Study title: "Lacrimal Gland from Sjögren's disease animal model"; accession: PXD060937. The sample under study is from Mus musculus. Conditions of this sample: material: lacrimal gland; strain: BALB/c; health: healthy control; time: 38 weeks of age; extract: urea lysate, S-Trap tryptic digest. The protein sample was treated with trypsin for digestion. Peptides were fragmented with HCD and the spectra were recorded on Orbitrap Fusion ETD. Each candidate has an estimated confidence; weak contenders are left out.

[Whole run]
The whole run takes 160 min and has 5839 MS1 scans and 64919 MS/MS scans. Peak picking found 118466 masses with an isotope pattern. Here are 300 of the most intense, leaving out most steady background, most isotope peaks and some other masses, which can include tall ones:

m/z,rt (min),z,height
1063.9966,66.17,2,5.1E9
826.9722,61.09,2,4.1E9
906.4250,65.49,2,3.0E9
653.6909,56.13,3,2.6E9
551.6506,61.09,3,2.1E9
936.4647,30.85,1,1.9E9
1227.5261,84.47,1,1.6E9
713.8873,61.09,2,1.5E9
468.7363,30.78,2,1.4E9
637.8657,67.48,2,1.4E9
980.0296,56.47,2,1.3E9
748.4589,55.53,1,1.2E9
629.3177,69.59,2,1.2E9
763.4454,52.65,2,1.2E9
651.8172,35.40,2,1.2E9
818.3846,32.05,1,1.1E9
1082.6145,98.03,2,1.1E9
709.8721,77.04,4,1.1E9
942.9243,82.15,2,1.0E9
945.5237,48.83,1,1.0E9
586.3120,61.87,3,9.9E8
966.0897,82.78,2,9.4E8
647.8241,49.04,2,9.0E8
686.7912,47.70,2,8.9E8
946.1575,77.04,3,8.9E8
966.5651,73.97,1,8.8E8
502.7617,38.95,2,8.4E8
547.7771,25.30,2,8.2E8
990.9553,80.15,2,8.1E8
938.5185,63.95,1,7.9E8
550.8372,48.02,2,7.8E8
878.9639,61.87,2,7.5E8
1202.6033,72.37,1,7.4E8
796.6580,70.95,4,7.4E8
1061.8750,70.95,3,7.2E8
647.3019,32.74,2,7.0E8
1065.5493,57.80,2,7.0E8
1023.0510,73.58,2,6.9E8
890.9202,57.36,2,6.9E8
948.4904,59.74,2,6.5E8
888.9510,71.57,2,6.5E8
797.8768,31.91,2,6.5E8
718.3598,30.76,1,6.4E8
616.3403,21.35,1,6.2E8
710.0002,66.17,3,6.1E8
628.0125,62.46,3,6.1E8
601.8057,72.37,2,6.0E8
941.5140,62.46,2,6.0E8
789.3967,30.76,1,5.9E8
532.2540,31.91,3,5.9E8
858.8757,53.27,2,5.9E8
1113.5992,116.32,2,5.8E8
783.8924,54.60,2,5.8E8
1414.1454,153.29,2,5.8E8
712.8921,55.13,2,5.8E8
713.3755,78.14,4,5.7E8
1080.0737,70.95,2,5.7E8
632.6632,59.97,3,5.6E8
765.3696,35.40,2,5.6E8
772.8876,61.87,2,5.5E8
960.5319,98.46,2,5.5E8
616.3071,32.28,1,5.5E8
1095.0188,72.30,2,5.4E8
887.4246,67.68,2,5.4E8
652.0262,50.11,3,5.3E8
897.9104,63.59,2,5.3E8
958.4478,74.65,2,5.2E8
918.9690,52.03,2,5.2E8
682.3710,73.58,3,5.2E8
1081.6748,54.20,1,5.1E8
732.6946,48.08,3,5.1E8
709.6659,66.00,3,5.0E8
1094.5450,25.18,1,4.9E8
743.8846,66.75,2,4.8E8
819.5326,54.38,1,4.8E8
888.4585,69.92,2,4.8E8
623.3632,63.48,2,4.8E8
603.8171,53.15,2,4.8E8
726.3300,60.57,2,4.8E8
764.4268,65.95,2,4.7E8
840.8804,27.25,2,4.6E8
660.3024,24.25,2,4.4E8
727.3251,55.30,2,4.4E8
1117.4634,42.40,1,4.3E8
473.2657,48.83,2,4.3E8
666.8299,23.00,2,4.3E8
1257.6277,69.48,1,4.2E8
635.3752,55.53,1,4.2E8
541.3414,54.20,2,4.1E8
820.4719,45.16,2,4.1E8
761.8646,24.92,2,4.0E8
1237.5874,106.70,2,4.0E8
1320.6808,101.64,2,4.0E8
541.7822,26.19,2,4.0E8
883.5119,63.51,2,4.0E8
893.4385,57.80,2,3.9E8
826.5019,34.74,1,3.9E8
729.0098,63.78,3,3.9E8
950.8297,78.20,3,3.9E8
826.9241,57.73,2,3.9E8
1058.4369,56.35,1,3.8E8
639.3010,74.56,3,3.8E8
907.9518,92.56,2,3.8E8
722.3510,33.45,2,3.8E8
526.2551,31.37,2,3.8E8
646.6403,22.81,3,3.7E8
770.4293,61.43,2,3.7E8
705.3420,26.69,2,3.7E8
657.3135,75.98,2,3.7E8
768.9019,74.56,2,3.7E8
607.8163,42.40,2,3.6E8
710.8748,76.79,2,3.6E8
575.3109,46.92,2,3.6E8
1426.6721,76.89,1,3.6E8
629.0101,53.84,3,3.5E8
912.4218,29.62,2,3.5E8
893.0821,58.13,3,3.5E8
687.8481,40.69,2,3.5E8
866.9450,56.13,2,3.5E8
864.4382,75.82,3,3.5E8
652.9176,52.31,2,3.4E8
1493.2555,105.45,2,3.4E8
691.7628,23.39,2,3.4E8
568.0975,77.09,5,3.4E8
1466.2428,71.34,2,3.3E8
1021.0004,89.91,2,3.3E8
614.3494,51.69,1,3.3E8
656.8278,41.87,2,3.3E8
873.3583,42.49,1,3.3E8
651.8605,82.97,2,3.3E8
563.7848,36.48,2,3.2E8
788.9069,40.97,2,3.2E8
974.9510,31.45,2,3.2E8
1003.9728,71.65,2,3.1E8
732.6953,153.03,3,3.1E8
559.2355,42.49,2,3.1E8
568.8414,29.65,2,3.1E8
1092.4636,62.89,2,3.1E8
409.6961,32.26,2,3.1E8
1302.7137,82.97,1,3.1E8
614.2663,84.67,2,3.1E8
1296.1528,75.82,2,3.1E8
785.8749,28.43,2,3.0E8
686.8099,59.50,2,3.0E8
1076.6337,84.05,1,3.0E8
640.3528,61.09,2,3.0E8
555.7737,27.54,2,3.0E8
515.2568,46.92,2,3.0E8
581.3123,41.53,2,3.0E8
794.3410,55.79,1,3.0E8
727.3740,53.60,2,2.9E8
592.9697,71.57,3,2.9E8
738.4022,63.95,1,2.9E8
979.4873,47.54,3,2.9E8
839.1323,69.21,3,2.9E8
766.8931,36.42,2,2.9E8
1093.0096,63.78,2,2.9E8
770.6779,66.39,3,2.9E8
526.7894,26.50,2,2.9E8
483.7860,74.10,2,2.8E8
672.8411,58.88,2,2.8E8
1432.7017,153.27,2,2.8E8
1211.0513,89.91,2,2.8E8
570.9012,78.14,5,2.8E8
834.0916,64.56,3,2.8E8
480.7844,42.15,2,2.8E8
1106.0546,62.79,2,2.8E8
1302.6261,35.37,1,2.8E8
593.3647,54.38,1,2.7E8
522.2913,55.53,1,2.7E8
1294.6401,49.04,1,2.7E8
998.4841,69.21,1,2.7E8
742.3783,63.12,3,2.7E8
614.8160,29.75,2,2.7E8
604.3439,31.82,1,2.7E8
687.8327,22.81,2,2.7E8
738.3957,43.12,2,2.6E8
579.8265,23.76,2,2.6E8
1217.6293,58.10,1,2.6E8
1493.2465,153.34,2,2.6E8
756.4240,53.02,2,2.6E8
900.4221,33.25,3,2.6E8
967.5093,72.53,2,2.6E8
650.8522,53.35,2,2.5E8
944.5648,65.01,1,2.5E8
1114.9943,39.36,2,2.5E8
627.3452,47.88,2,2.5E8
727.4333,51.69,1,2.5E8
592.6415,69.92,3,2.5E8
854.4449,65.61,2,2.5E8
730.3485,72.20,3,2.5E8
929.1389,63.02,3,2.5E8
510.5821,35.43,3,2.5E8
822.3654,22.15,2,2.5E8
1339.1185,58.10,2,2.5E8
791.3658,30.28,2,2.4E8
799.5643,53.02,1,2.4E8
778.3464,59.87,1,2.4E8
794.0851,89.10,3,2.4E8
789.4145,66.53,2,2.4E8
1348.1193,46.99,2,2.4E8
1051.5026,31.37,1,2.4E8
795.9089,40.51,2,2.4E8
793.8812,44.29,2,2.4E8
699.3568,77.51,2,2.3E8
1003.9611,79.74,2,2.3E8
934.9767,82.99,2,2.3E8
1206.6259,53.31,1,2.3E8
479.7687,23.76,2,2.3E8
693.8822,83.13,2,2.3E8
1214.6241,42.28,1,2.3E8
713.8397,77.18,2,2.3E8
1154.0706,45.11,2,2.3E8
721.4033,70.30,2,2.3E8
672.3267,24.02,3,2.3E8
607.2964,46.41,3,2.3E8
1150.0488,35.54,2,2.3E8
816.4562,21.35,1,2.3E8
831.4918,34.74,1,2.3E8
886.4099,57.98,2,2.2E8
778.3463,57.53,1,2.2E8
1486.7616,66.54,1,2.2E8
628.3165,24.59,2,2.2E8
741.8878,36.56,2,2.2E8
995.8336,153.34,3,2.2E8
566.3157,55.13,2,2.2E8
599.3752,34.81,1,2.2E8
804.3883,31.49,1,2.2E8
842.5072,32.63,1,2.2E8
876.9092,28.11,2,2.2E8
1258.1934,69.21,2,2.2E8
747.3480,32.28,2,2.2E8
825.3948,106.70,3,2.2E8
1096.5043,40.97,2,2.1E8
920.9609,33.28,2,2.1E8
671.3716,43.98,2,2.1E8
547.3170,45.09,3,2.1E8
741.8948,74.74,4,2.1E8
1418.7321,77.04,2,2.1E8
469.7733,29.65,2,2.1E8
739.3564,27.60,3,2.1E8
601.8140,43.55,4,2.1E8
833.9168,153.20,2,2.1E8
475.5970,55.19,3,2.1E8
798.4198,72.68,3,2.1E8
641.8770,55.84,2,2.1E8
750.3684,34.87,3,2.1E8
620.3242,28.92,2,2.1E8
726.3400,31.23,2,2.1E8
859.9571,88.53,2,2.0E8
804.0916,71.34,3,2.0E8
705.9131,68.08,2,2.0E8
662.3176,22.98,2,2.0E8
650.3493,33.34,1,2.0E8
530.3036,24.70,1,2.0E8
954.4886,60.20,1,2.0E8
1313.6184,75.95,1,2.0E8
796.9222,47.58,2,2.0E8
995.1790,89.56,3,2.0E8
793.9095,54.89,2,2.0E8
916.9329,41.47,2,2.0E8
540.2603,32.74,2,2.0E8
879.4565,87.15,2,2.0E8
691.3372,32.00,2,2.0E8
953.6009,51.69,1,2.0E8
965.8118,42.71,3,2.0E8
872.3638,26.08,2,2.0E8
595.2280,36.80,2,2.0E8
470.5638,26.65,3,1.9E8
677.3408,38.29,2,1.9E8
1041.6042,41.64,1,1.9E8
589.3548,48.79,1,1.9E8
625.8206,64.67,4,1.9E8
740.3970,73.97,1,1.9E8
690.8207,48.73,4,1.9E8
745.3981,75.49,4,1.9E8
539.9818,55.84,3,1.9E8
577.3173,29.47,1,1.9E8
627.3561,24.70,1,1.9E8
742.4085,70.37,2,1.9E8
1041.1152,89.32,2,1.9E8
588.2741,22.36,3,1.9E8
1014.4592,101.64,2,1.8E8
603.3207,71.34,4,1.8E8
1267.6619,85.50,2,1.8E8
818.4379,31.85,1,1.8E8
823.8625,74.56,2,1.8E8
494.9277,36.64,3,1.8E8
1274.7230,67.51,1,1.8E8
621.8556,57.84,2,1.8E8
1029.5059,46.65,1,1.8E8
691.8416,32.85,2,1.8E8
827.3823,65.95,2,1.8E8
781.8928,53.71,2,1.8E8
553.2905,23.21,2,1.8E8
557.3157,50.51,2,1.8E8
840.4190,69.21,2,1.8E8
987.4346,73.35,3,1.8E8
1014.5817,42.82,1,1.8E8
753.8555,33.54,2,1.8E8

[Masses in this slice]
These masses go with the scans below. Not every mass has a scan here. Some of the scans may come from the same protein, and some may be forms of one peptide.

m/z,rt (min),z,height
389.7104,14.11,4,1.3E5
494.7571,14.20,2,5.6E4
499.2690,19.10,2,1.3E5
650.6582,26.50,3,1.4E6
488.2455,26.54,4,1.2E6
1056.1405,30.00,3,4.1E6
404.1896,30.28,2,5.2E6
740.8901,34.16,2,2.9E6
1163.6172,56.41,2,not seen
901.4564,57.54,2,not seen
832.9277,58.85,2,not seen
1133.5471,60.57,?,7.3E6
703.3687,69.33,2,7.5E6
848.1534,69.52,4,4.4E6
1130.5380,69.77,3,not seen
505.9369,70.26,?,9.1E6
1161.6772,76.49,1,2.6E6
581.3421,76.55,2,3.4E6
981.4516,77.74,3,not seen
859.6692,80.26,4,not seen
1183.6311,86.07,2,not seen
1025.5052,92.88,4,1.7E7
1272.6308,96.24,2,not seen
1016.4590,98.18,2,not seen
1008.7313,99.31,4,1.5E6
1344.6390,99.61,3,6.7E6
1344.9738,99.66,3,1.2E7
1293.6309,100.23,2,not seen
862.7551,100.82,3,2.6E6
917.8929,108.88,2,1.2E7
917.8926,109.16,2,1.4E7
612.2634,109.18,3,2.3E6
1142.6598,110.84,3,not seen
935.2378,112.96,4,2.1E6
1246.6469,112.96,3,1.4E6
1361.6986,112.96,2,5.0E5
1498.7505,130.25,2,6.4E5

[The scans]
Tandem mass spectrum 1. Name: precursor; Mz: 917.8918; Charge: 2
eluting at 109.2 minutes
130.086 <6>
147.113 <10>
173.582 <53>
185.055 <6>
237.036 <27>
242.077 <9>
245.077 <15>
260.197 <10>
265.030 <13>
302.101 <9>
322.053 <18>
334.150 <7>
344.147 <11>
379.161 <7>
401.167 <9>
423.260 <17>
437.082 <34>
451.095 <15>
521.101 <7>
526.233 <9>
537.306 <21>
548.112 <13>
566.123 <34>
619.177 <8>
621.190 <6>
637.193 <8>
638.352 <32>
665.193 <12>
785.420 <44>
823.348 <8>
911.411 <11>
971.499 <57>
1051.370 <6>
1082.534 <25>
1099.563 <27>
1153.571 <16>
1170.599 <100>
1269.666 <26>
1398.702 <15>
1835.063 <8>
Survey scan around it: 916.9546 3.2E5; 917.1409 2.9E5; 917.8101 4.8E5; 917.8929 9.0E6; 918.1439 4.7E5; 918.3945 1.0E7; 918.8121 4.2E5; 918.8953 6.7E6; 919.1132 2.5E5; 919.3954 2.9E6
Best hit: DC[+45.9877]GDEVAQWFTNYLK (0.99)
Ions assigned:
130.086: y1-NH3
147.113: y1
237.036: a2
245.077: int. DE
260.197: y2
265.030: b2
302.101: int. GDE
322.053: b3
344.147: int. DEV
379.161: int. TNY
401.167: int. GDEV
423.260: y3
437.082: b4
451.095: int. C[+45.9877]GDE
526.233: int. FTNY
537.306: y4
548.112: b5-H2O
566.123: b5
637.193: a6
638.352: y5
665.193: b6
785.420: y6
971.499: y7
1082.534: y8-NH3
1099.563: y8
1153.571: y9-NH3
1170.599: y9
1269.666: y10
1398.702: y11

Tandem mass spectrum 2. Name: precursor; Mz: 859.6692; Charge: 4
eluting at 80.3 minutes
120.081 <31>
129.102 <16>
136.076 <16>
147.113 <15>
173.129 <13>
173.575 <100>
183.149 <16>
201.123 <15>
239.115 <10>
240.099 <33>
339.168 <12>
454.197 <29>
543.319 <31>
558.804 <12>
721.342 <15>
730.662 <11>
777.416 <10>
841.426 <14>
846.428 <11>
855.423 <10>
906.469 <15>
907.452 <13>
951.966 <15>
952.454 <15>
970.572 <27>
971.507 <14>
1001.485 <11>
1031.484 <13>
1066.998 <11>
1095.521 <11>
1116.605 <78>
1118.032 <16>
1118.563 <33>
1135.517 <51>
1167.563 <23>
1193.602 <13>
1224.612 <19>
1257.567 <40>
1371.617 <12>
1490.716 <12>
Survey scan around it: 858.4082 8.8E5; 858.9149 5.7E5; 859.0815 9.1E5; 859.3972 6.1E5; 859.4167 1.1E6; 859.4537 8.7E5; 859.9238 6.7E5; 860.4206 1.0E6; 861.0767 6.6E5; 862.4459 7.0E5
Best hit: QQVDVFDGVLVC[+45.9877]TGHHTDAHLPLESFPGIEK isolated at M+1 (0.60)
Ions assigned:
120.081: imm F
129.102: y1-H2O
147.113: y1
239.115: b2-H2O
240.099: b2-NH3
339.168: b3-NH3
454.197: b4-NH3
543.319: y5
558.804: y10++
777.416: y7
906.469: y8
1116.605: y10
1118.032: y20++
1167.563: y21++

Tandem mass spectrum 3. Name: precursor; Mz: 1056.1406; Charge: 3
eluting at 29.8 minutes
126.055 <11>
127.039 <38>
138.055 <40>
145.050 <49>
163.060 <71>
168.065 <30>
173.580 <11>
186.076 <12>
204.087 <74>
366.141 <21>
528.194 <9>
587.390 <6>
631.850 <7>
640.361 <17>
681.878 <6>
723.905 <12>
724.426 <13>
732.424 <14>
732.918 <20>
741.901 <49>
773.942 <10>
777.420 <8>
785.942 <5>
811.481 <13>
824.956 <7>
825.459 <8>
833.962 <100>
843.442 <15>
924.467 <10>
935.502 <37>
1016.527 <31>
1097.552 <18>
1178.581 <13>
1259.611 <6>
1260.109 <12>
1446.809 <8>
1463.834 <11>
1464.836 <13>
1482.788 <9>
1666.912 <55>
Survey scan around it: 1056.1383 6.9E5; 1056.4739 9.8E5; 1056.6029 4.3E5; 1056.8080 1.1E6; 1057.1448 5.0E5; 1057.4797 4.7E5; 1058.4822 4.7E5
Best hit: THTGQKPYEC[+45.9877]SQC[+45.9877]GKAFSRHSSLQQHK isolated at M+1 (0.30)
Ions assigned:
777.420: y13++

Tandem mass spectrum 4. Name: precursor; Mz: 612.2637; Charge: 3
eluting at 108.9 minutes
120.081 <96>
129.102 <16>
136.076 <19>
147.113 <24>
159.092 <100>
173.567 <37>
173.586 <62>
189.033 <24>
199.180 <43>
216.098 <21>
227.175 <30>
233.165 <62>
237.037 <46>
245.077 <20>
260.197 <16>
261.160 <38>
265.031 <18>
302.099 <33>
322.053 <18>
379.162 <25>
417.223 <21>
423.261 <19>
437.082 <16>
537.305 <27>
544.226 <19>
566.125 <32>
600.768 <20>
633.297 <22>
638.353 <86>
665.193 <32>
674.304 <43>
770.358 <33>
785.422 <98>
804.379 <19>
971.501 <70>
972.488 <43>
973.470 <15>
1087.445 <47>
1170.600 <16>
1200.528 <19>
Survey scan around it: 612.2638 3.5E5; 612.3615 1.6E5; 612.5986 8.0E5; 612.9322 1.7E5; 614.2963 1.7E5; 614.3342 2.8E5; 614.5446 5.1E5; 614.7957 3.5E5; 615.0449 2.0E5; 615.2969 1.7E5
Same neutral mass as scan 1, at another charge and at about the same time. Recurring here: that scan's y1, y2, y3, y4, y5, y6, y7 and y9.
Best hit: DC[+45.9877]GDEVAQWFTNYLK (0.99)
Ions assigned:
120.081: imm F
129.102: y1-H2O
136.076: imm Y
147.113: y1
159.092: imm W
216.098: int. TN
237.037: a2
245.077: int. DE
260.197: y2
265.031: b2
302.099: int. GDE
322.053: b3
379.162: int. TNY
423.261: y3
437.082: b4
537.305: y4
566.125: b5
638.353: y5
665.193: b6
785.422: y6
971.501: y7
1170.600: y9
Likely co-fragmented peptide: ILFIFIDSDHTDNQR, charge 3, m/z 611.98; its peaks: b2 227.175, y3 417.223, y5 633.297, y6 770.358, y9 1087.445, y10 1200.528

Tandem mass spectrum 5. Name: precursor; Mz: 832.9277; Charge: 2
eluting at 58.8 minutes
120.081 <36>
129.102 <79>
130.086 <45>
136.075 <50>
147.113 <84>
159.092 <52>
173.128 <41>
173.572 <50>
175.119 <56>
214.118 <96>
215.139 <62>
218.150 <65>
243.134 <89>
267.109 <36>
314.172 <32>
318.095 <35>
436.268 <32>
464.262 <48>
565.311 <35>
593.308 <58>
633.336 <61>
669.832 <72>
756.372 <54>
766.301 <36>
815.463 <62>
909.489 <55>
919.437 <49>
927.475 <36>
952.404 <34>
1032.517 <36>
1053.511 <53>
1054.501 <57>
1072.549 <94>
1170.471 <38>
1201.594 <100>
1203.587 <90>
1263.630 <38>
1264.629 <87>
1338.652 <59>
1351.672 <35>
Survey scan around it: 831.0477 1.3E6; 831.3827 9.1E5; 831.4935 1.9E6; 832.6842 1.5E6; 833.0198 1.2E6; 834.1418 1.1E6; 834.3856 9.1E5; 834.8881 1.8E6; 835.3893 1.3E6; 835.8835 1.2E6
Best hit: VNIHEYYLGNMLAK (0.99)
Ions assigned:
129.102: y1-H2O
130.086: y1-NH3
136.075: imm Y
147.113: y1
214.118: b2
218.150: y2
267.109: int. HE
436.268: a4
464.262: b4
565.311: a5
593.308: b5
633.336: y6
669.832: y11++
756.372: b6
909.489: y8
919.437: b7
1032.517: b8
1072.549: y9
1201.594: y10
1203.587: b10
1338.652: y11

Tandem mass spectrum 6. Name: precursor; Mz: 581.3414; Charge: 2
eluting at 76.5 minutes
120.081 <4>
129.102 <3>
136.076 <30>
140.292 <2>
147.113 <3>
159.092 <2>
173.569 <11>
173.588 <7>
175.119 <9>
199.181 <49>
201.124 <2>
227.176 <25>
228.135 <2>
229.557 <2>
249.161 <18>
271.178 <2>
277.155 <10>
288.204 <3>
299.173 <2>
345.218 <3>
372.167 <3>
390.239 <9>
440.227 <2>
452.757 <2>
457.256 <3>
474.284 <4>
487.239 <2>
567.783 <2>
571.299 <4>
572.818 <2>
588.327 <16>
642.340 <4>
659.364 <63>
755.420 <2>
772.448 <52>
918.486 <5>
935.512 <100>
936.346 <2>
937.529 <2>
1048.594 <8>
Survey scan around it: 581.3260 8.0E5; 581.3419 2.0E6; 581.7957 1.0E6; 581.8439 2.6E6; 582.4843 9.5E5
Best hit: LLYLANWIR (0.99)
Ions assigned:
136.076: imm Y
159.092: imm W
175.119: y1
199.181: a2
227.176: b2
249.161: int. LY-CO
271.178: y2-NH3
277.155: int. LY
288.204: y2
299.173: int. LAN
372.167: int. ANW
390.239: b3
457.256: y3-NH3
474.284: y3
571.299: y4-NH3
588.327: y4
642.340: y5-NH3
659.364: y5
755.420: y6-NH3
772.448: y6
918.486: y7-NH3
935.512: y7
1048.594: y8

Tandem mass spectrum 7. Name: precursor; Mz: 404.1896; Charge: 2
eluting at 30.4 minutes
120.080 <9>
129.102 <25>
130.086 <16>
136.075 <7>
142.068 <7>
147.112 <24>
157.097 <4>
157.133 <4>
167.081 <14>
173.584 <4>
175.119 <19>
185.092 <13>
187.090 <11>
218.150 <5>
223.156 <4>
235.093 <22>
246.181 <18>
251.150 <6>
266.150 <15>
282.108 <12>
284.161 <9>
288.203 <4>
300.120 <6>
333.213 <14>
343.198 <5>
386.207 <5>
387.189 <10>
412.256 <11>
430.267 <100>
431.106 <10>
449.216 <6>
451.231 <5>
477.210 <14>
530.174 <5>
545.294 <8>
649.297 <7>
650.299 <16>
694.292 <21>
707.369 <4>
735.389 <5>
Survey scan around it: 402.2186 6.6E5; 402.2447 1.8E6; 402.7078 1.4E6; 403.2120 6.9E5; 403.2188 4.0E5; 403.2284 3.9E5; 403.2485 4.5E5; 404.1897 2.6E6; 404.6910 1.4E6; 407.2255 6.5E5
Best hit: LC[+45.9877]DPSVK (0.98)
Ions assigned:
129.102: y1-H2O
130.086: y1-NH3
147.112: y1
157.097: int. PS-CO
167.081: int. PS-H2O
185.092: int. PS
235.093: a2
246.181: y2
266.150: int. PSV-H2O
282.108: int. DPS-H2O
284.161: int. PSV
300.120: int. DPS
333.213: y3
412.256: y4-H2O
430.267: y4
545.294: y5
694.292: y6

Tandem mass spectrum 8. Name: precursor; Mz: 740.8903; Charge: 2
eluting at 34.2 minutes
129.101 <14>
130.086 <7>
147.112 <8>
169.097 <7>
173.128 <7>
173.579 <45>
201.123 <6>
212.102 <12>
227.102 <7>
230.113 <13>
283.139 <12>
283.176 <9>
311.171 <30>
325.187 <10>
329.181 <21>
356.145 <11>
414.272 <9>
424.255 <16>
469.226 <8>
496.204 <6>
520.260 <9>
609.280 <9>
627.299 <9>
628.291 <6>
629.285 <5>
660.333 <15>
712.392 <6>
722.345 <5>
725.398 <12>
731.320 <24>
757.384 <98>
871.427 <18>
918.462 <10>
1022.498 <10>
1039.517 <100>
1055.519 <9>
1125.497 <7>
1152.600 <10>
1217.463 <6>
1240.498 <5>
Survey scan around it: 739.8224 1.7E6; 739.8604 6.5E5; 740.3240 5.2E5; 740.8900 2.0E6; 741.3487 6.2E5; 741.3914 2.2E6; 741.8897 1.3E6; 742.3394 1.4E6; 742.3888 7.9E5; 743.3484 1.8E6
Best hit: GATVLPANPPGSAGSGK (0.99)
Ions assigned:
129.101: y1-H2O
130.086: y1-NH3
147.112: y1
169.097: int. PA
173.128: int. TV-CO
201.123: int. TV
212.102: b3-H2O
230.113: b3
283.139: int. PAN
311.171: b4-H2O
329.181: b4
424.255: b5-H2O
520.260: y12++
660.333: y8
712.392: y16++
757.384: y9
871.427: y10
1022.498: y12-NH3
1039.517: y12
1152.600: y13

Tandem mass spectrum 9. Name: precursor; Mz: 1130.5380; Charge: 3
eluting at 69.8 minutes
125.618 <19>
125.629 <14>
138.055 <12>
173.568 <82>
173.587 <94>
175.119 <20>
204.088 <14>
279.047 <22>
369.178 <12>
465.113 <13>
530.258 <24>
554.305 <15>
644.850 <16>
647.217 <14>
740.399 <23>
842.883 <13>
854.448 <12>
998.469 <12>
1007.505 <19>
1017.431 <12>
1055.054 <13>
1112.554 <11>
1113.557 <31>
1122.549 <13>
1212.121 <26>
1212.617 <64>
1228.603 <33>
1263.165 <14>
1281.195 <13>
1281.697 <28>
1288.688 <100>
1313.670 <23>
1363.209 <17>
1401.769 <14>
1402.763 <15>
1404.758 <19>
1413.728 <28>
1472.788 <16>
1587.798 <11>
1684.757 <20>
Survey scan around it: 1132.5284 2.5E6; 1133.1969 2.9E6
Best hit: C[+45.9877]EEGVTVTTPSMSGAGSYLALPALTNTHHELR isolated at M+1 (0.90)
Ions assigned:
175.119: y1
279.047: b2
465.113: b4
554.305: y4
644.850: y11++
647.217: b6-H2O
1007.505: y8
1212.121: y23++
1212.617: y23++ isotope
1288.688: y11
1401.769: y12
1402.763: y12 isotope
1472.788: y13

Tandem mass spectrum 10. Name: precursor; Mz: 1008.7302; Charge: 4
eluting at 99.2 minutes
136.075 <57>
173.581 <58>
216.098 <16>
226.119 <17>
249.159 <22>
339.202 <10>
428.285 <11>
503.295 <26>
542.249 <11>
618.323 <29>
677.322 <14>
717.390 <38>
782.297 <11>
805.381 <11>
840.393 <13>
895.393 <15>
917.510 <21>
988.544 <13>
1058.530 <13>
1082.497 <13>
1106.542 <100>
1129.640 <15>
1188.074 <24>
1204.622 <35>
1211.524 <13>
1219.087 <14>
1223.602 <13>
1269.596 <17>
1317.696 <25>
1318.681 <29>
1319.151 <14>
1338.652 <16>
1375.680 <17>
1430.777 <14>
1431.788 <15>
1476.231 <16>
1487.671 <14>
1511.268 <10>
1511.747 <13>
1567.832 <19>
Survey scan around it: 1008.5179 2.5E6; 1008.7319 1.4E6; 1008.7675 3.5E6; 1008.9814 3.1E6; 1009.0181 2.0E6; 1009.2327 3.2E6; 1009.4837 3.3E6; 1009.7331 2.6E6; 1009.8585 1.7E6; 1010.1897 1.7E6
Best hit: LYPSESYLQNYEVAYPDC[+45.9877]SPVHLISEASLVDLNTR (0.90)
Ions assigned:
136.075: imm Y
216.098: int. NT
249.159: a2
503.295: y4
618.323: y5
677.322: b6
717.390: y6
917.510: y8
988.544: y9
1106.542: y20++
1188.074: y21++
1204.622: y11
1223.602: y22++
1317.696: y12
1430.777: y13
1431.788: y13 isotope
1487.671: b12
1567.832: y14

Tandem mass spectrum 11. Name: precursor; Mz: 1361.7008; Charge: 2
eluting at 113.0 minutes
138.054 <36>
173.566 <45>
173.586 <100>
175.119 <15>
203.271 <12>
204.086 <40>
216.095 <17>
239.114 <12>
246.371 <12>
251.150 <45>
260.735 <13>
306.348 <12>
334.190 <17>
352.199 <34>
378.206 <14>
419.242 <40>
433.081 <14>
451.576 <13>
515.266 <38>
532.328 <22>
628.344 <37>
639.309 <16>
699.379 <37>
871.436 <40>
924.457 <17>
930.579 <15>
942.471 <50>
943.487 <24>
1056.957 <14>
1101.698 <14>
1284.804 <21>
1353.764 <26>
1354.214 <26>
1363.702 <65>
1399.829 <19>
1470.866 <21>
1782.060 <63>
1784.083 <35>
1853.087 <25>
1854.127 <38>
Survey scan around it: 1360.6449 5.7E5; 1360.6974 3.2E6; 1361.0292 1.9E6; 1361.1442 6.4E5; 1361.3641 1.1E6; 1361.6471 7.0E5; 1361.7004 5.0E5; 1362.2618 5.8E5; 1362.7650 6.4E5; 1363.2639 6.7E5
Best hit: not identified
Seems to contain ions of: LHTYLAGDAPTLADLAAVTALLLPFR, charge 2, m/z 1362.26; its peaks: y1 175.119, b2 251.150, b3 352.199, y3 419.242, y4 532.328, b5 628.344, b6 699.379, b8 871.436, y8 930.579, b9 942.471, y12 1284.804, y13 1399.829, y14 1470.866, y17 1782.060, y18 1853.087

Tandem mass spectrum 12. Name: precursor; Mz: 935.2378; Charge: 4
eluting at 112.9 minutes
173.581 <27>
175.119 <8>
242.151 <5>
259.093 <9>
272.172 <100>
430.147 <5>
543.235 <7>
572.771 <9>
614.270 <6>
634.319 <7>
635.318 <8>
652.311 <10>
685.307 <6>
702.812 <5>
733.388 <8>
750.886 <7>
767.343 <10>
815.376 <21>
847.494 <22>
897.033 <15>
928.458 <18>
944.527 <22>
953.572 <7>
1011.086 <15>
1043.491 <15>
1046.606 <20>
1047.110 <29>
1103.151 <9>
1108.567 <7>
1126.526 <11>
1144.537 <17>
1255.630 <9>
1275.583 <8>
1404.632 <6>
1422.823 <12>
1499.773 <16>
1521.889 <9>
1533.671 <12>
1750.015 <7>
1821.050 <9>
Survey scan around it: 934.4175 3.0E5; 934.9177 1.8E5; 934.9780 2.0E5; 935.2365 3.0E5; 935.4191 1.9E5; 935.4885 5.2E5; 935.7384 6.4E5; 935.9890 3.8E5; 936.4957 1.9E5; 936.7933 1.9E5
Best hit: HTIQGDYIDTMEEIADLVGVRPNILPLVFTDPR (0.99)
Ions assigned:
175.119: y1
242.151: int. IQ
259.093: int. EE
272.172: y2
572.771: b10++
635.318: y5
652.311: b6
702.812: b12++
767.343: b13++
815.376: b7
847.494: y15++
897.033: y16++
928.458: b8
944.527: y8
953.572: y17++
1011.086: y18++
1043.491: b9
1046.606: y19++
1047.110: y19++ isotope
1103.151: y20++
1126.526: b10-H2O
1144.537: b10
1275.583: b11
1404.632: b12
1533.671: b13

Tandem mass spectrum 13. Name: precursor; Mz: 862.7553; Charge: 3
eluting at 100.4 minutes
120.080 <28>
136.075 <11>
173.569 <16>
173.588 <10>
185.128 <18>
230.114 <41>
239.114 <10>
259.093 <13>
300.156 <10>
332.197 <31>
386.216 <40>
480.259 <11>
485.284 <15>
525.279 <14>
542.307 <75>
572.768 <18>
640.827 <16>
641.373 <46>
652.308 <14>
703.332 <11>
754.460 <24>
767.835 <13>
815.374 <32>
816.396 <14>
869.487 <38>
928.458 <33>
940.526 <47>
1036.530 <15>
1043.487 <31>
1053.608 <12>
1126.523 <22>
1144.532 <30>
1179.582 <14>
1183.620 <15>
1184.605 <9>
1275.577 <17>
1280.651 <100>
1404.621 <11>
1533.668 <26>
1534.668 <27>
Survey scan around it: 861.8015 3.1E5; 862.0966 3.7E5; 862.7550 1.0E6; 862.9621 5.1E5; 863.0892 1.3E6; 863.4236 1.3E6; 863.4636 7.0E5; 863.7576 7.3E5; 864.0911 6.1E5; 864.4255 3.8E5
Relative to scan 12, this peptide measures about 1151.68 Da lighter. Recurring here: scan 12's b7, b8, b9, b10, b10++, b11, b12 and b13.
Best hit: HTIQGDYIDTMEEIADLVGVRPN (0.99)
Ions assigned:
136.075: imm Y
185.128: int. IA
230.114: y2
239.114: b2
259.093: int. EE
300.156: int. IAD
386.216: y3
480.259: b4
485.284: y4
525.279: y5-NH3
542.307: y5
572.768: b10++
641.373: y6
652.308: b6
754.460: y7
815.374: b7
869.487: y8
928.458: b8
940.526: y9
1043.487: b9
1053.608: y10
1126.523: b10-H2O
1144.532: b10
1275.577: b11
1404.621: b12
1533.668: b13
1534.668: b13 isotope

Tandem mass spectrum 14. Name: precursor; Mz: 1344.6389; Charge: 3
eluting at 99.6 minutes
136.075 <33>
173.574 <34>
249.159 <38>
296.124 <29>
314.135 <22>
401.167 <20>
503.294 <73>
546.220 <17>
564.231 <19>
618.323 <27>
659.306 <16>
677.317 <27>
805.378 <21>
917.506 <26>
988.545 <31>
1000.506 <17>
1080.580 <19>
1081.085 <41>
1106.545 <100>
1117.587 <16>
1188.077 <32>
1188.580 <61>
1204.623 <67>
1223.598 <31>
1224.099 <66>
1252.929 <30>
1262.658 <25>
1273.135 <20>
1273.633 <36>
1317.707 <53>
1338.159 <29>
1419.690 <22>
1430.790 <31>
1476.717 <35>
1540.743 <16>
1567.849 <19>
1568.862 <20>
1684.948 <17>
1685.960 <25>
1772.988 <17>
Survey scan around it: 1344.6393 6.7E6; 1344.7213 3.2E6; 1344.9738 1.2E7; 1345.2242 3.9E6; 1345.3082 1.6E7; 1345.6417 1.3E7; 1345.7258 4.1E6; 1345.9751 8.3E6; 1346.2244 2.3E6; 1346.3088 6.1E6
The same neutral mass as scan 10, at another charge and at about the same time. Shared peaks include scan 10's y9, y11, y12, y13, y14, y20++, y21++ and y22++.
Best hit: LYPSESYLQNYEVAYPDC[+45.9877]SPVHLISEASLVDLNTR (0.90)
Ions assigned:
136.075: imm Y
249.159: a2
296.124: int. PSE-H2O
314.135: int. PSE
401.167: int. PSES
503.294: y4
564.231: int. PSESY
618.323: y5
659.306: b6-H2O
677.317: b6
917.506: y8
988.545: y9
1000.506: y18++
1106.545: y20++
1117.587: y10
1188.077: y21++
1188.580: y21++ isotope
1204.623: y11
1223.598: y22++
1224.099: y22++ isotope
1273.135: y23++
1273.633: y23++ isotope
1317.707: y12
1430.790: y13
1567.849: y14
1568.862: y14 isotope

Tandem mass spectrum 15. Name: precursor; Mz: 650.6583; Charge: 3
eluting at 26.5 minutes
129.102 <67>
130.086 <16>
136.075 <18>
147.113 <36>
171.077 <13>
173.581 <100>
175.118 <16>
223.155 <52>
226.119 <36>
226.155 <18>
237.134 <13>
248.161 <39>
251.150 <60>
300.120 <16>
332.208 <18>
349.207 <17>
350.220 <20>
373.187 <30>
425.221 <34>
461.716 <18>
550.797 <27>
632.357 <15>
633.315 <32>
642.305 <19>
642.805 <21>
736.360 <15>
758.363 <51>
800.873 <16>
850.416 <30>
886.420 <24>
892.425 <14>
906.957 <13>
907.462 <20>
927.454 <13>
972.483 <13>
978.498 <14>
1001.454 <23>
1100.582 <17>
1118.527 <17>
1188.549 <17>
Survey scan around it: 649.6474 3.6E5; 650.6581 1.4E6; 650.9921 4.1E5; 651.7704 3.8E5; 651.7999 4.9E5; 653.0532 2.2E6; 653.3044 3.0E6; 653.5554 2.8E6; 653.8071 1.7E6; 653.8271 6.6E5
Best hit: HLVYESDKNKDEMLTK (0.90)
Ions assigned:
129.102: y1-H2O
130.086: y1-NH3
136.075: imm Y
147.113: y1
223.155: a2
248.161: y2
251.150: b2
332.208: b3-H2O
350.220: b3
736.360: y6
800.873: y13++
850.416: y14++
906.957: y15++
907.462: y15++ isotope
972.483: b8
978.498: y8

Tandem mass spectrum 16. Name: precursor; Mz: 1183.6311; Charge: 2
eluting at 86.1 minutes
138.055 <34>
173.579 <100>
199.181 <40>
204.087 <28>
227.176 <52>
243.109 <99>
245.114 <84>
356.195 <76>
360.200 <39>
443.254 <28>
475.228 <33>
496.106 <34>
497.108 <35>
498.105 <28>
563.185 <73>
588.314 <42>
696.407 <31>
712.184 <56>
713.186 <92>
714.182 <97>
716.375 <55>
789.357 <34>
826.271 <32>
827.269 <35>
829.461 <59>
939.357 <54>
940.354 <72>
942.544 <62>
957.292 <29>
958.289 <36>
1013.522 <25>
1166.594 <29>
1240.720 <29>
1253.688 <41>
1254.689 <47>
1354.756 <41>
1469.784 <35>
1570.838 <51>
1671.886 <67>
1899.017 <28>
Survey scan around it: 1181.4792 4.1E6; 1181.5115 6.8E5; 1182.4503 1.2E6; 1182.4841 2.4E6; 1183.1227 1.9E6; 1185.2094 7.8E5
Best hit: IDHLSFGELVPGIINPLDGTEK isolated at M+2 (0.55) or RLDTIPGGLPLDTELLDLSGNR isolated at M+1 (0.15)
Ions assigned (best match):
1253.688: y12
1254.689: y12 isotope

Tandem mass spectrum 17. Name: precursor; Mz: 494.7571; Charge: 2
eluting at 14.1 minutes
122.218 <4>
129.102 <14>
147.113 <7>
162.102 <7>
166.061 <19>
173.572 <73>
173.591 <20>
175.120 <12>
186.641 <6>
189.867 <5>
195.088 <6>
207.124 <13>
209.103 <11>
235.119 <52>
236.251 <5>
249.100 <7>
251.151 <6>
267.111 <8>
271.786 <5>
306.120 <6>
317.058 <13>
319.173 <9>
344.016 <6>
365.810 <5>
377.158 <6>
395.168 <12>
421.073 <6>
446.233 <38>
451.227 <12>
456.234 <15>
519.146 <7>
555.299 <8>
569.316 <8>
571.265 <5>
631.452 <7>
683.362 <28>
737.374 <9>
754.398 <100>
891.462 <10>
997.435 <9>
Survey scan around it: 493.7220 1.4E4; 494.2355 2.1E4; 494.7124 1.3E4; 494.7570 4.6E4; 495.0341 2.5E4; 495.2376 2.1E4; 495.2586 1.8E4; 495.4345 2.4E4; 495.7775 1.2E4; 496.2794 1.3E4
Best hit: PHAQVHGSR (0.99)
Ions assigned:
175.120: y1
195.088: int. HG
207.124: a2
209.103: int. HA
235.119: b2
319.173: y3
446.233: y8++
456.234: y4
555.299: y5
683.362: y6
737.374: y7-NH3
754.398: y7
891.462: y8

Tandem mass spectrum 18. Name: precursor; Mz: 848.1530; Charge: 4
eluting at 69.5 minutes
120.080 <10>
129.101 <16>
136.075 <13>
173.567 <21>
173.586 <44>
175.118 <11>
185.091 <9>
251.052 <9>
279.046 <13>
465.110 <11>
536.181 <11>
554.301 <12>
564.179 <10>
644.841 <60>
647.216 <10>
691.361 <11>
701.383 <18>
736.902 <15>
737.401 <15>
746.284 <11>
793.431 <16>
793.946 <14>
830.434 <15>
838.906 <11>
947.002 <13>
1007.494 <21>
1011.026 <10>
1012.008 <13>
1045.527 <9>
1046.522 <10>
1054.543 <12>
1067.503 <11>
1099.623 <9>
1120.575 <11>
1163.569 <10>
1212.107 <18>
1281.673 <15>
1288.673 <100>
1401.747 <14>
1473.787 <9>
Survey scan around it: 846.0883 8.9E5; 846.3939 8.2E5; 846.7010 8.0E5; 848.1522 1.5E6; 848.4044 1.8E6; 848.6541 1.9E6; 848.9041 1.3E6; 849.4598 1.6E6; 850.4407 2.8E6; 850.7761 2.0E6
Best hit: C[+45.9877]EEGVTVTTPSMSGAGSYLALPALTNTHHELR isolated at M+1 (0.99)
Ions assigned:
136.075: imm Y
175.118: y1
185.091: int. PS
251.052: a2
279.046: b2
465.110: b4
536.181: a5
554.301: y4
564.179: b5
644.841: y11++
647.216: b6-H2O
691.361: y5
701.383: y12++
736.902: y13++
737.401: y13++ isotope
746.284: b7-H2O
793.431: y14++
947.002: y17++
1007.494: y8
1011.026: y19++
1045.527: y20-H2O++
1054.543: y20++
1120.575: y9
1163.569: y22++
1212.107: y23++
1288.673: y11
1401.747: y12

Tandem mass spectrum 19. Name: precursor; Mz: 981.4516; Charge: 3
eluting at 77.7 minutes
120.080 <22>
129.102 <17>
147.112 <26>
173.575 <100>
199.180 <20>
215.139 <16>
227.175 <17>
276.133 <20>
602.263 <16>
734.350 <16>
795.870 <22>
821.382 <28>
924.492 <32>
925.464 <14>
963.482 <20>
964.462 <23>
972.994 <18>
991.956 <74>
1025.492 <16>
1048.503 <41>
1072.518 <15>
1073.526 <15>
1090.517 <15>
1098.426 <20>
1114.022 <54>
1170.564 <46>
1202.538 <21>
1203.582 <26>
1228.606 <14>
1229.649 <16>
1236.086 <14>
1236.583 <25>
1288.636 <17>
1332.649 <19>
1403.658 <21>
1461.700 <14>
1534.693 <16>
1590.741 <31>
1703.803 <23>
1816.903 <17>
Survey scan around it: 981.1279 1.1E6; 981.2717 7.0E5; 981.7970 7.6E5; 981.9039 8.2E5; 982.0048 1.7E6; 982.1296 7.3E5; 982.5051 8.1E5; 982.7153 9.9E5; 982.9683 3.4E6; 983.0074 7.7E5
Best hit: LEN[+0.9840]NMLMLPSVRPEDAGTYVC[+45.9877]TATNR (0.25) or LENNMLMLPSVRPEDAGTYVC[+45.9877]TATNR isolated at M+1 (0.20) or LENN[+0.9840]MLMLPSVRPEDAGTYVC[+45.9877]TATNR (0.15)
Ions assigned (best match):
215.139: a2
991.956: y18++
1048.503: y19++
1114.022: y20++
1170.564: y21++
1202.538: y11
1236.086: y22++
1236.583: y22++ isotope

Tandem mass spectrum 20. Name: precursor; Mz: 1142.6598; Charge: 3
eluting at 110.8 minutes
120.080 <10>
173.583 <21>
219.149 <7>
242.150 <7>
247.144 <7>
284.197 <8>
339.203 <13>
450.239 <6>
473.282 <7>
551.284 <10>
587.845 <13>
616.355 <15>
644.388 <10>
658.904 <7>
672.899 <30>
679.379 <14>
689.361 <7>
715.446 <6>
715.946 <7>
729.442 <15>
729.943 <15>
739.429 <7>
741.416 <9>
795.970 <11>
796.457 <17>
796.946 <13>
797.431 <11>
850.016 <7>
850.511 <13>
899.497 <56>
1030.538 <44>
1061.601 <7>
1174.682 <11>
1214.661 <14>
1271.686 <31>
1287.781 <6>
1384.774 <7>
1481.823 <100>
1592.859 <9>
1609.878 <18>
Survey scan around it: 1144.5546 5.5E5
Best hit: VFPPNLEKPTLAIIGLIQPLGAIMPISELQGR (0.90)
Ions assigned:
120.080: imm F
219.149: a2
242.150: int. IQ
247.144: b2
284.197: int. IIG
339.203: int. IQP
473.282: y4
551.284: int. PPNLE
679.379: int. PPNLEK
689.361: y6
741.416: y14++
795.970: b15++
797.431: b7
899.497: y8
1030.538: y9
1214.661: y11
1271.686: y12
1384.774: y13
1481.823: y14
1592.859: y15-NH3
1609.878: y15

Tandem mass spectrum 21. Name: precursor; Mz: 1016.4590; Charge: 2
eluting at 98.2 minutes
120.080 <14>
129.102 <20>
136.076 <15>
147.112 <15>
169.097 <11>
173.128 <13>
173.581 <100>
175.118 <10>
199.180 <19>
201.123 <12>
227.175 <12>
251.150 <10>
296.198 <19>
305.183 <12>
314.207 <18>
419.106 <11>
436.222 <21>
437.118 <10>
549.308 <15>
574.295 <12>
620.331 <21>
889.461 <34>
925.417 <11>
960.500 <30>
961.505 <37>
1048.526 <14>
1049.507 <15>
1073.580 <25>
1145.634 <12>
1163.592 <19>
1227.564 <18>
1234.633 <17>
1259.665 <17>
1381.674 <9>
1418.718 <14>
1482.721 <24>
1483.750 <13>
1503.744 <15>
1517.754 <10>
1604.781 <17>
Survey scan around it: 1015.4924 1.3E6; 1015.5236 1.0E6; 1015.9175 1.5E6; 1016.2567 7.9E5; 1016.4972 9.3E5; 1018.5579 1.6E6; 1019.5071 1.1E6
Best hit: ADC[+45.9877]TITM[+15.9949]ADSDLLALMTGK (0.99)
Ions assigned:
129.102: y1-H2O
147.112: y1
305.183: y3
419.106: b4-H2O
436.222: y4
437.118: b4
549.308: y5
1163.592: y11
1234.633: y12
1381.674: y13
1418.718: y14-CH4SO
1482.721: y14
Likely co-fragmented peptide: LISLTDENALAGNEELTVK, charge 2, m/z 1015.53; its peaks: b2 227.175, b3 314.207, y8 889.461, y9 960.500, y10 1073.580

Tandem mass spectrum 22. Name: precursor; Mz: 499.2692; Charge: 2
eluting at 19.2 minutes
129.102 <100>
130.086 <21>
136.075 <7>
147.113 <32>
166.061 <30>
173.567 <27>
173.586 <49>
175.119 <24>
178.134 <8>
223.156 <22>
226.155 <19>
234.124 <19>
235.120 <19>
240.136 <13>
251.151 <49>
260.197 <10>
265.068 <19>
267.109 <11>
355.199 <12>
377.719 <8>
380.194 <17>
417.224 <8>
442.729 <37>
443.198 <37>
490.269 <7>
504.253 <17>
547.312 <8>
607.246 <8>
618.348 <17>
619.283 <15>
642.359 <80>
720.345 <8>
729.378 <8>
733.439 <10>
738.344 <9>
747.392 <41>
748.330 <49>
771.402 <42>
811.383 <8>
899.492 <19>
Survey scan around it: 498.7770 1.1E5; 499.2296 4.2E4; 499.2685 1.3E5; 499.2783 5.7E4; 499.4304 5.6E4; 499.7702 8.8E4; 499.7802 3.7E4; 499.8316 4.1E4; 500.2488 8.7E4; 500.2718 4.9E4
Best hit: LHEADATLK (0.99)
Ions assigned:
129.102: y1-H2O
130.086: y1-NH3
147.113: y1
223.156: a2
251.151: b2
260.197: y2
380.194: b3
442.729: y8++
490.269: precursor-H2O++
547.312: y5
618.348: y6
619.283: b6-H2O
729.378: y7-H2O
738.344: b7
747.392: y7

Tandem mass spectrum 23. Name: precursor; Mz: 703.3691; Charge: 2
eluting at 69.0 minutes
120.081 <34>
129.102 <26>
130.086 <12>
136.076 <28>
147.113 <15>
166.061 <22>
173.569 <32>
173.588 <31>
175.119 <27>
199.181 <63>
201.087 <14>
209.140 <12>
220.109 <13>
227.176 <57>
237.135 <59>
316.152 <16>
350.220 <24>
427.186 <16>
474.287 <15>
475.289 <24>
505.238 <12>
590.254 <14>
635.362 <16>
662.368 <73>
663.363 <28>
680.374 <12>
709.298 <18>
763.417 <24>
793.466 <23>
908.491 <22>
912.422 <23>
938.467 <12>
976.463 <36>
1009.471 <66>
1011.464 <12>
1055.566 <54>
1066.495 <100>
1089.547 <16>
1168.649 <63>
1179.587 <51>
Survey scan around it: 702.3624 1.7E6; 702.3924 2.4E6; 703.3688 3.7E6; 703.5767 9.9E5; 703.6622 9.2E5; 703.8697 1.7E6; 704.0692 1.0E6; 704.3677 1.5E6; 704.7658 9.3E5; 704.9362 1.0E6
Best hit: LLLGPC[+45.9877]TPVQYR (0.99)
Ions assigned:
136.076: imm Y
175.119: y1
199.181: a2
227.176: b2
505.238: y8++
662.368: y5
763.417: y6
912.422: y7
1009.471: y8
1066.495: y9
1179.587: y10

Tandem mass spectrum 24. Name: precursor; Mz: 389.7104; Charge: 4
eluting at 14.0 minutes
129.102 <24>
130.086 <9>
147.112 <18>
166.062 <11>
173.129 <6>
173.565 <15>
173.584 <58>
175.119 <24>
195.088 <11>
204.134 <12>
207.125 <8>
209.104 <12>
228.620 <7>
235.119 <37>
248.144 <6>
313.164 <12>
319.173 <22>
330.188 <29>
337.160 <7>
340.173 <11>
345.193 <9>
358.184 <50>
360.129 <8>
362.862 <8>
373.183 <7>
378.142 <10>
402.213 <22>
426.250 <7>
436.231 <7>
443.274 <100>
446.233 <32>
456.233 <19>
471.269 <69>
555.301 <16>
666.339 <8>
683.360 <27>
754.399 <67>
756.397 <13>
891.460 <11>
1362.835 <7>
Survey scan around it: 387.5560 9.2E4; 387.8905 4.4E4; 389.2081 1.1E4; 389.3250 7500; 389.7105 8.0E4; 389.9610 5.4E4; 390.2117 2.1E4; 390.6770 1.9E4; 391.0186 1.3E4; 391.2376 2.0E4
Relative to scan 17, this peptide measures about 567.31 Da heavier. Shared peaks include that scan's y1, y3, y4, y5, y6, y7, y8 and y8++.
Best hit: RGGSLPPHAQVHGSR (0.99)
Ions assigned:
175.119: y1
195.088: int. HG
207.125: int. PH-CO
209.104: int. HA
228.620: y4++
235.119: int. PH
319.173: y3
330.188: a4
337.160: int. HAQ
340.173: b4-H2O
358.184: b4
436.231: int. HAQV
443.274: a5
446.233: y8++
456.233: y4
471.269: b5
555.301: y5
666.339: y6-NH3
683.360: y6
754.399: y7
891.460: y8

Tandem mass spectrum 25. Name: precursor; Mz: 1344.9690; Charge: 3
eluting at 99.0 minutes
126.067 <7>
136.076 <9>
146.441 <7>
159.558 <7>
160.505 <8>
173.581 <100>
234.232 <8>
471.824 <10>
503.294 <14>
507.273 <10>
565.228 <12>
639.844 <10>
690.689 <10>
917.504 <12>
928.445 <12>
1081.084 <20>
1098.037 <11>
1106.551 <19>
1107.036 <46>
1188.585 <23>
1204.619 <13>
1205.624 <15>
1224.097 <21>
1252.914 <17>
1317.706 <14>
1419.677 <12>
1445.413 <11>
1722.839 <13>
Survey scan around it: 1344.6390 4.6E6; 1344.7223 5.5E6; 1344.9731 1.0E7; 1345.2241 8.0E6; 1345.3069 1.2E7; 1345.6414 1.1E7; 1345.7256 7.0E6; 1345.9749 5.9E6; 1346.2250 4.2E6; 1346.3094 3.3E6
Best hit: no reliable match

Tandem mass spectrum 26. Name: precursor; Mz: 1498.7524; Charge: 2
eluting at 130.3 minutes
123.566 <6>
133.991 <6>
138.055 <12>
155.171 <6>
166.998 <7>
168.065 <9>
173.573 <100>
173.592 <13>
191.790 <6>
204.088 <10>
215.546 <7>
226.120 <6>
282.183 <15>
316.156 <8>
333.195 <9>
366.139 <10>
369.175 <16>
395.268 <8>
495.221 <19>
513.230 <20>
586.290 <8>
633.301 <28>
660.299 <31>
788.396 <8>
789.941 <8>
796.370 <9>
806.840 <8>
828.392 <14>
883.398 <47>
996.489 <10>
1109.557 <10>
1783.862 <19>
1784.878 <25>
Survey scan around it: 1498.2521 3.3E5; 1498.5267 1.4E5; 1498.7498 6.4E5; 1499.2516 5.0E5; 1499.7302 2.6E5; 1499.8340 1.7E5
Best hit: SLGVQVC[+45.9877]RVSVVPDEVATIASEVNSFSR isolated at M+2 (0.60)
Ions assigned:
996.489: y9
1109.557: y10
1784.878: b17

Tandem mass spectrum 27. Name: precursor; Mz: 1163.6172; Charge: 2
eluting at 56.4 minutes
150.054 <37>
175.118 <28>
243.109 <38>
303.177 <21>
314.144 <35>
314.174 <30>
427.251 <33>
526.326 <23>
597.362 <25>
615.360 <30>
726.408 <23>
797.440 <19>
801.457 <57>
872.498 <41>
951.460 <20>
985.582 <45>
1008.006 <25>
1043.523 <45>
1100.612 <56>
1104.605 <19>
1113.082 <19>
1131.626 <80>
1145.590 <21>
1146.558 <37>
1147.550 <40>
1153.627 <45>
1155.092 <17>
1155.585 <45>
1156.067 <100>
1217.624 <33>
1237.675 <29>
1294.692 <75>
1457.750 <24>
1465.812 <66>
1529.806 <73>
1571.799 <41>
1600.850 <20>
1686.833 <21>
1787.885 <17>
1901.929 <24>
Best hit: AELLVAEAPSKPIM[+15.9949]VTVEEQR (0.90)
Ions assigned:
175.118: y1
303.177: y2
314.174: b3
427.251: b4
526.326: b5
597.362: b6
726.408: b7
797.440: b8
1131.626: precursor-CH4SO++
1153.627: y10-CH4SO
1155.092: precursor-NH3++
1155.585: precursor-NH3++ isotope
1217.624: y10
1465.812: y13-CH4SO
1529.806: y13
1600.850: y14
Likely co-fragmented peptide: NQALNTDNYGHDLASVQALQR, charge 2, m/z 1164.57; its peaks: b2 243.109, b3 314.144, y5 615.360, y7 801.457, y8 872.498, y9 985.582, y10 1100.612, y11 1237.675, y12 1294.692, y13 1457.750, y14 1571.799, y15 1686.833, y16 1787.885, y17 1901.929

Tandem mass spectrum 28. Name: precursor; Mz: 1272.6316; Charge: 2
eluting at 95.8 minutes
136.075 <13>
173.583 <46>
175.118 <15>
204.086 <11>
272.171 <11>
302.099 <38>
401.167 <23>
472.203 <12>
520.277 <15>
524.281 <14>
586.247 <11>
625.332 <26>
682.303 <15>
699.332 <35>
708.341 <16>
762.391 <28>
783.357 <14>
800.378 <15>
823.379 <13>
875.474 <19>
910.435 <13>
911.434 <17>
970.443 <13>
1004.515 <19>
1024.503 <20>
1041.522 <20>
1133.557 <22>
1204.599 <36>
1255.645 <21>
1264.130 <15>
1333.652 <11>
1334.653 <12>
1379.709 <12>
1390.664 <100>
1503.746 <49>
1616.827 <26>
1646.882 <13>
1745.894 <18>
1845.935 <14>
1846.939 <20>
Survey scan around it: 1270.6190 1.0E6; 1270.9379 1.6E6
Best hit: DDAVANLTQLIGEAEELHTYSVR (0.99)
Ions assigned:
136.075: imm Y
175.118: y1
302.099: b3
401.167: b4
472.203: b5
524.281: y4
586.247: b6
625.332: y5
682.303: b7-NH3
699.332: b7
762.391: y6
783.357: b8-NH3
800.378: b8
875.474: y7
910.435: b9-H2O
1004.515: y8
1024.503: b10-NH3
1041.522: b10
1133.557: y9
1204.599: y10
1264.130: precursor-NH3++
1390.664: y12
1503.746: y13
1616.827: y14
1845.935: y16
1846.939: y16 isotope

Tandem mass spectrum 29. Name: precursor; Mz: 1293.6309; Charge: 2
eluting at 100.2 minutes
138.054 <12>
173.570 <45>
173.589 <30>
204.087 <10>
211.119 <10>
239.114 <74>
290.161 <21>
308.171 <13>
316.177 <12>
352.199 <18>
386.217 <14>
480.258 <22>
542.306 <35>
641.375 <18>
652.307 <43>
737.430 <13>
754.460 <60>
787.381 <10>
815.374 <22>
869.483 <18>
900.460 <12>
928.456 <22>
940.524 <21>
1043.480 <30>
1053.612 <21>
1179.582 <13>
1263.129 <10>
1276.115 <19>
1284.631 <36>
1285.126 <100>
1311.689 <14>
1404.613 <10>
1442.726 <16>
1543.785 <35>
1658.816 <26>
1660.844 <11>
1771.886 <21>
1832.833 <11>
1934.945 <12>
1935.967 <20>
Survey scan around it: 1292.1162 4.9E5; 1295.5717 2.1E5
Same neutral mass as scan 13, in a different charge state and at about the same time. Recurring here: that scan's b12, y3, y5, y6, y7, y8, y9 and y10.
Best hit: HTIQGDYIDTMEEIADLVGVRPN (0.99)
Ions assigned:
211.119: a2
239.114: b2
352.199: b3
386.217: y3
480.258: b4
542.306: y5
641.375: y6
652.307: b6
737.430: y7-NH3
754.460: y7
787.381: a7
815.374: b7
869.483: y8
900.460: a8
928.456: b8
940.524: y9
1043.480: b9
1053.612: y10
1284.631: precursor-H2O++
1285.126: precursor-NH3++
1311.689: y12
1404.613: b12
1442.726: y13
1543.785: y14
1658.816: y15
1771.886: y16
1832.833: b16
1934.945: y17

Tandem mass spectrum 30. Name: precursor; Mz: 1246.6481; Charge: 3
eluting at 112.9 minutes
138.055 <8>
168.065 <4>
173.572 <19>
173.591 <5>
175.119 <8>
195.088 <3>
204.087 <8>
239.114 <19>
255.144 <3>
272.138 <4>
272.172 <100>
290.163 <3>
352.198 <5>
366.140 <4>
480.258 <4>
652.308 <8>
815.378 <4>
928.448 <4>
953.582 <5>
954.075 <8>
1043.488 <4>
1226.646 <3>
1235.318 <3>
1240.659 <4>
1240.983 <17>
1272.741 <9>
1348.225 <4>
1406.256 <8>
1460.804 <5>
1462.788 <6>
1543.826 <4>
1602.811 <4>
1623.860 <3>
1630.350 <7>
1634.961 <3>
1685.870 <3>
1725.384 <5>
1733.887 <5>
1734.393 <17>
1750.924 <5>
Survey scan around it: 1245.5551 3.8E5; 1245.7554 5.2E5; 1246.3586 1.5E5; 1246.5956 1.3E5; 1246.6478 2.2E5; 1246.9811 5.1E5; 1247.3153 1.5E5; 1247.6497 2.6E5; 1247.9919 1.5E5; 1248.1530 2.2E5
The same neutral mass as scan 12, at another charge and at about the same time. Shared peaks include scan 12's b6, b7, b8, b9, y1, y2 and y17++.
Best hit: HTIQGDYIDTMEEIADLVGVRPNILPLVFTDPR (0.90)
Ions assigned:
175.119: y1
239.114: b2
255.144: y2-NH3
272.172: y2
352.198: b3
480.258: b4
652.308: b6
815.378: b7
928.448: b8
953.582: y17++
954.075: y17++ isotope
1043.488: b9
1240.659: precursor-H2O+++
1240.983: precursor-NH3+++
1348.225: y24++
1543.826: y27++
1725.384: b31-NH3++
1733.887: b31++
1734.393: b31++ isotope

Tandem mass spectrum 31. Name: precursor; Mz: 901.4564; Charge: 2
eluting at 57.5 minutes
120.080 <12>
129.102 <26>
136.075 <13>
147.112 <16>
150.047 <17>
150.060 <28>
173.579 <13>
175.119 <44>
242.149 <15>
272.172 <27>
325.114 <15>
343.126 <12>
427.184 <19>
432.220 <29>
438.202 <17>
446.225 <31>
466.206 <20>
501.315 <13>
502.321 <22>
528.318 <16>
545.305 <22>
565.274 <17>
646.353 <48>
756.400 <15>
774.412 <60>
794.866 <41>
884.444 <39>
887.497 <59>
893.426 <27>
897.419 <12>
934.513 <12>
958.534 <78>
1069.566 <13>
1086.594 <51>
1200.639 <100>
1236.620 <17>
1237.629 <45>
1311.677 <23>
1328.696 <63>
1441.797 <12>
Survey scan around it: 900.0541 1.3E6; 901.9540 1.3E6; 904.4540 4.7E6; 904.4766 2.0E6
Best hit: EGSSLQNQALQTLQER (0.99)
Ions assigned:
175.119: y1
242.149: int. LQ
343.126: b4-H2O
432.220: y3
545.305: y4
646.353: y5
756.400: y6-H2O
774.412: y6
887.497: y7
958.534: y8
1069.566: y9-NH3
1086.594: y9
1200.639: y10
1311.677: y11-NH3
1328.696: y11

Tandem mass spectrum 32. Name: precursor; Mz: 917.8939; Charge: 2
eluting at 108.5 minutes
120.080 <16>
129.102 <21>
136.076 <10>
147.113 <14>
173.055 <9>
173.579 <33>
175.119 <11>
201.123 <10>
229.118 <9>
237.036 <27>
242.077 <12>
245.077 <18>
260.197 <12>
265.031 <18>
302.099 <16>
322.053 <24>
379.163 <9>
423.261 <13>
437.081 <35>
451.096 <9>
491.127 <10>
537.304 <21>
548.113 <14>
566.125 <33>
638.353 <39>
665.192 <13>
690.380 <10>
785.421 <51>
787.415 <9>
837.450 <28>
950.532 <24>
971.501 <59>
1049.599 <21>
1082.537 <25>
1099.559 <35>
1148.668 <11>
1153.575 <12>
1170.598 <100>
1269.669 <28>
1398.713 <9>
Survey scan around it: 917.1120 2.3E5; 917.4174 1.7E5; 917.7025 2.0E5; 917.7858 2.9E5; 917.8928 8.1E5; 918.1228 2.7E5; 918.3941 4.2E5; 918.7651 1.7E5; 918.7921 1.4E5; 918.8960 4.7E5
Same neutral mass as scan 4, at another charge and at about the same time. The peaks in common include scan 4's y1, y2, y3, y4, y5, y6, y7 and y9.
Best hit: DC[+45.9877]GDEVAQWFTNYLK (0.99)
Ions assigned:
120.080: imm F
129.102: y1-H2O
136.076: imm Y
147.113: y1
173.055: int. GD
201.123: int. EV-CO
229.118: int. EV
237.036: a2
245.077: int. DE
260.197: y2
265.031: b2
302.099: int. GDE
322.053: b3
379.163: int. TNY
423.261: y3
437.081: b4
451.096: int. C[+45.9877]GDE
537.304: y4
548.113: b5-H2O
566.125: b5
638.353: y5
665.192: b6
785.421: y6
971.501: y7
1082.537: y8-NH3
1099.559: y8
1153.575: y9-NH3
1170.598: y9
1269.669: y10
1398.713: y11

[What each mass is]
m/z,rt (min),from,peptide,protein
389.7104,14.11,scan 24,RGGSLPPHAQVHGSR,a variant or close relative of Hspg2
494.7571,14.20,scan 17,PHAQVHGSR,a variant or close relative of Hspg2
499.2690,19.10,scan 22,LHEADATLK,Golga5
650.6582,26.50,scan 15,HLVYESDKNKDEMLTK,Rcn1
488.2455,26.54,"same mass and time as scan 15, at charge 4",HLVYESDKNKDEMLTK,Rcn1
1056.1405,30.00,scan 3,THTGQKPYEC[+45.9877]SQC[+45.9877]GKAFSRHSSLQQHK isolated at M+1 (only a guess),-
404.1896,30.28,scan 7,LC[+45.9877]DPSVK,Mtarc2 (or a close relative)
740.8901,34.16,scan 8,GATVLPANPPGSAGSGK,Osbp
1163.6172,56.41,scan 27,AELLVAEAPSKPIM[+15.9949]VTVEEQR,Hspg2
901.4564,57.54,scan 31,EGSSLQNQALQTLQER,Golga5
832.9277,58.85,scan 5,VNIHEYYLGNMLAK,Erlec1
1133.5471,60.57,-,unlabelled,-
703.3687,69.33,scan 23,LLLGPC[+45.9877]TPVQYR,Fmo5
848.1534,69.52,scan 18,C[+45.9877]EEGVTVTTPSMSGAGSYLALPALTNTHHELR isolated at M+1,Hspg2
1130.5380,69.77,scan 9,C[+45.9877]EEGVTVTTPSMSGAGSYLALPALTNTHHELR isolated at M+1,Hspg2
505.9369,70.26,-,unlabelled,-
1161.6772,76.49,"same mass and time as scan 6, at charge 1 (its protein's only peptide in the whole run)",LLYLANWIR,Kdelr3 (rests on one peptide)
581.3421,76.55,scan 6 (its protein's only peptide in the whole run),LLYLANWIR,Kdelr3 (rests on one peptide)
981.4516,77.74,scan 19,LEN[+0.9840]NMLMLPSVRPEDAGTYVC[+45.9877]TATNR (only a guess),"Hspg2, if the peptide is right"
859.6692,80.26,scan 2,QQVDVFDGVLVC[+45.9877]TGHHTDAHLPLESFPGIEK isolated at M+1 (uncertain),"Fmo5, if the peptide is right"
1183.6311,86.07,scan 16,IDHLSFGELVPGIINPLDGTEK isolated at M+2 (uncertain),"Ergic2, if the peptide is right"
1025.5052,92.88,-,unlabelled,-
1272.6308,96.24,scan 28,DDAVANLTQLIGEAEELHTYSVR,Ap1g2
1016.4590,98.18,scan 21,ADC[+45.9877]TITM[+15.9949]ADSDLLALMTGK,Scp2
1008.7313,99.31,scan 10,LYPSESYLQNYEVAYPDC[+45.9877]SPVHLISEASLVDLNTR,Mtarc2
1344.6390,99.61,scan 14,LYPSESYLQNYEVAYPDC[+45.9877]SPVHLISEASLVDLNTR,Mtarc2
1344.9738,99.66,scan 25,unlabelled,-
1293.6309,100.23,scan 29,HTIQGDYIDTMEEIADLVGVRPN,Fmo5
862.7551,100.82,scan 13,HTIQGDYIDTMEEIADLVGVRPN,Fmo5
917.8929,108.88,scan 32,DC[+45.9877]GDEVAQWFTNYLK,Mtarc2
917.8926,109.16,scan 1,DC[+45.9877]GDEVAQWFTNYLK,Mtarc2
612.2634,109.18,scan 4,DC[+45.9877]GDEVAQWFTNYLK,Mtarc2
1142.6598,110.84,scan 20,VFPPNLEKPTLAIIGLIQPLGAIMPISELQGR,Fmo5
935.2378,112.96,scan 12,HTIQGDYIDTMEEIADLVGVRPNILPLVFTDPR,Fmo5
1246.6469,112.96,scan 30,HTIQGDYIDTMEEIADLVGVRPNILPLVFTDPR,Fmo5
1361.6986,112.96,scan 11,unlabelled,-
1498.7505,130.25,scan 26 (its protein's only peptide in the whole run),SLGVQVC[+45.9877]RVSVVPDEVATIASEVNSFSR isolated at M+2 (uncertain),"Flad1, if the peptide is right (rests on one peptide)"

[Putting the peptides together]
- Scans 1, 4, 7, 10, 14 and 32: 3 peptides of Mitochondrial amidoxime reducing component 2 (Mtarc2, Q922Q1). These scans cover residues 159-173, 194-228 and 300-306 of its 338 residues. 1 of the peptides could also come from a close relative.
- Scans 9, 17, 18, 24 and 27: 4 peptides of Basement membrane-specific heparan sulfate proteoglycan core protein (Hspg2, Q05793) or of its close relatives. Scan 19 may belong here too.
- Scans 12, 13, 20, 23, 29 and 30: 4 peptides of Flavin-containing monooxygenase 5 (Fmo5, P97872). These scans cover residues 356-387, 426-458 and 463-474 of its 533 residues. Scan 2 may belong here too.
- Scans 22 and 31: 2 peptides of Golgin subfamily A member 5 (Golga5, Q9QYE6). These scans cover residues 336-360 of its 729 residues.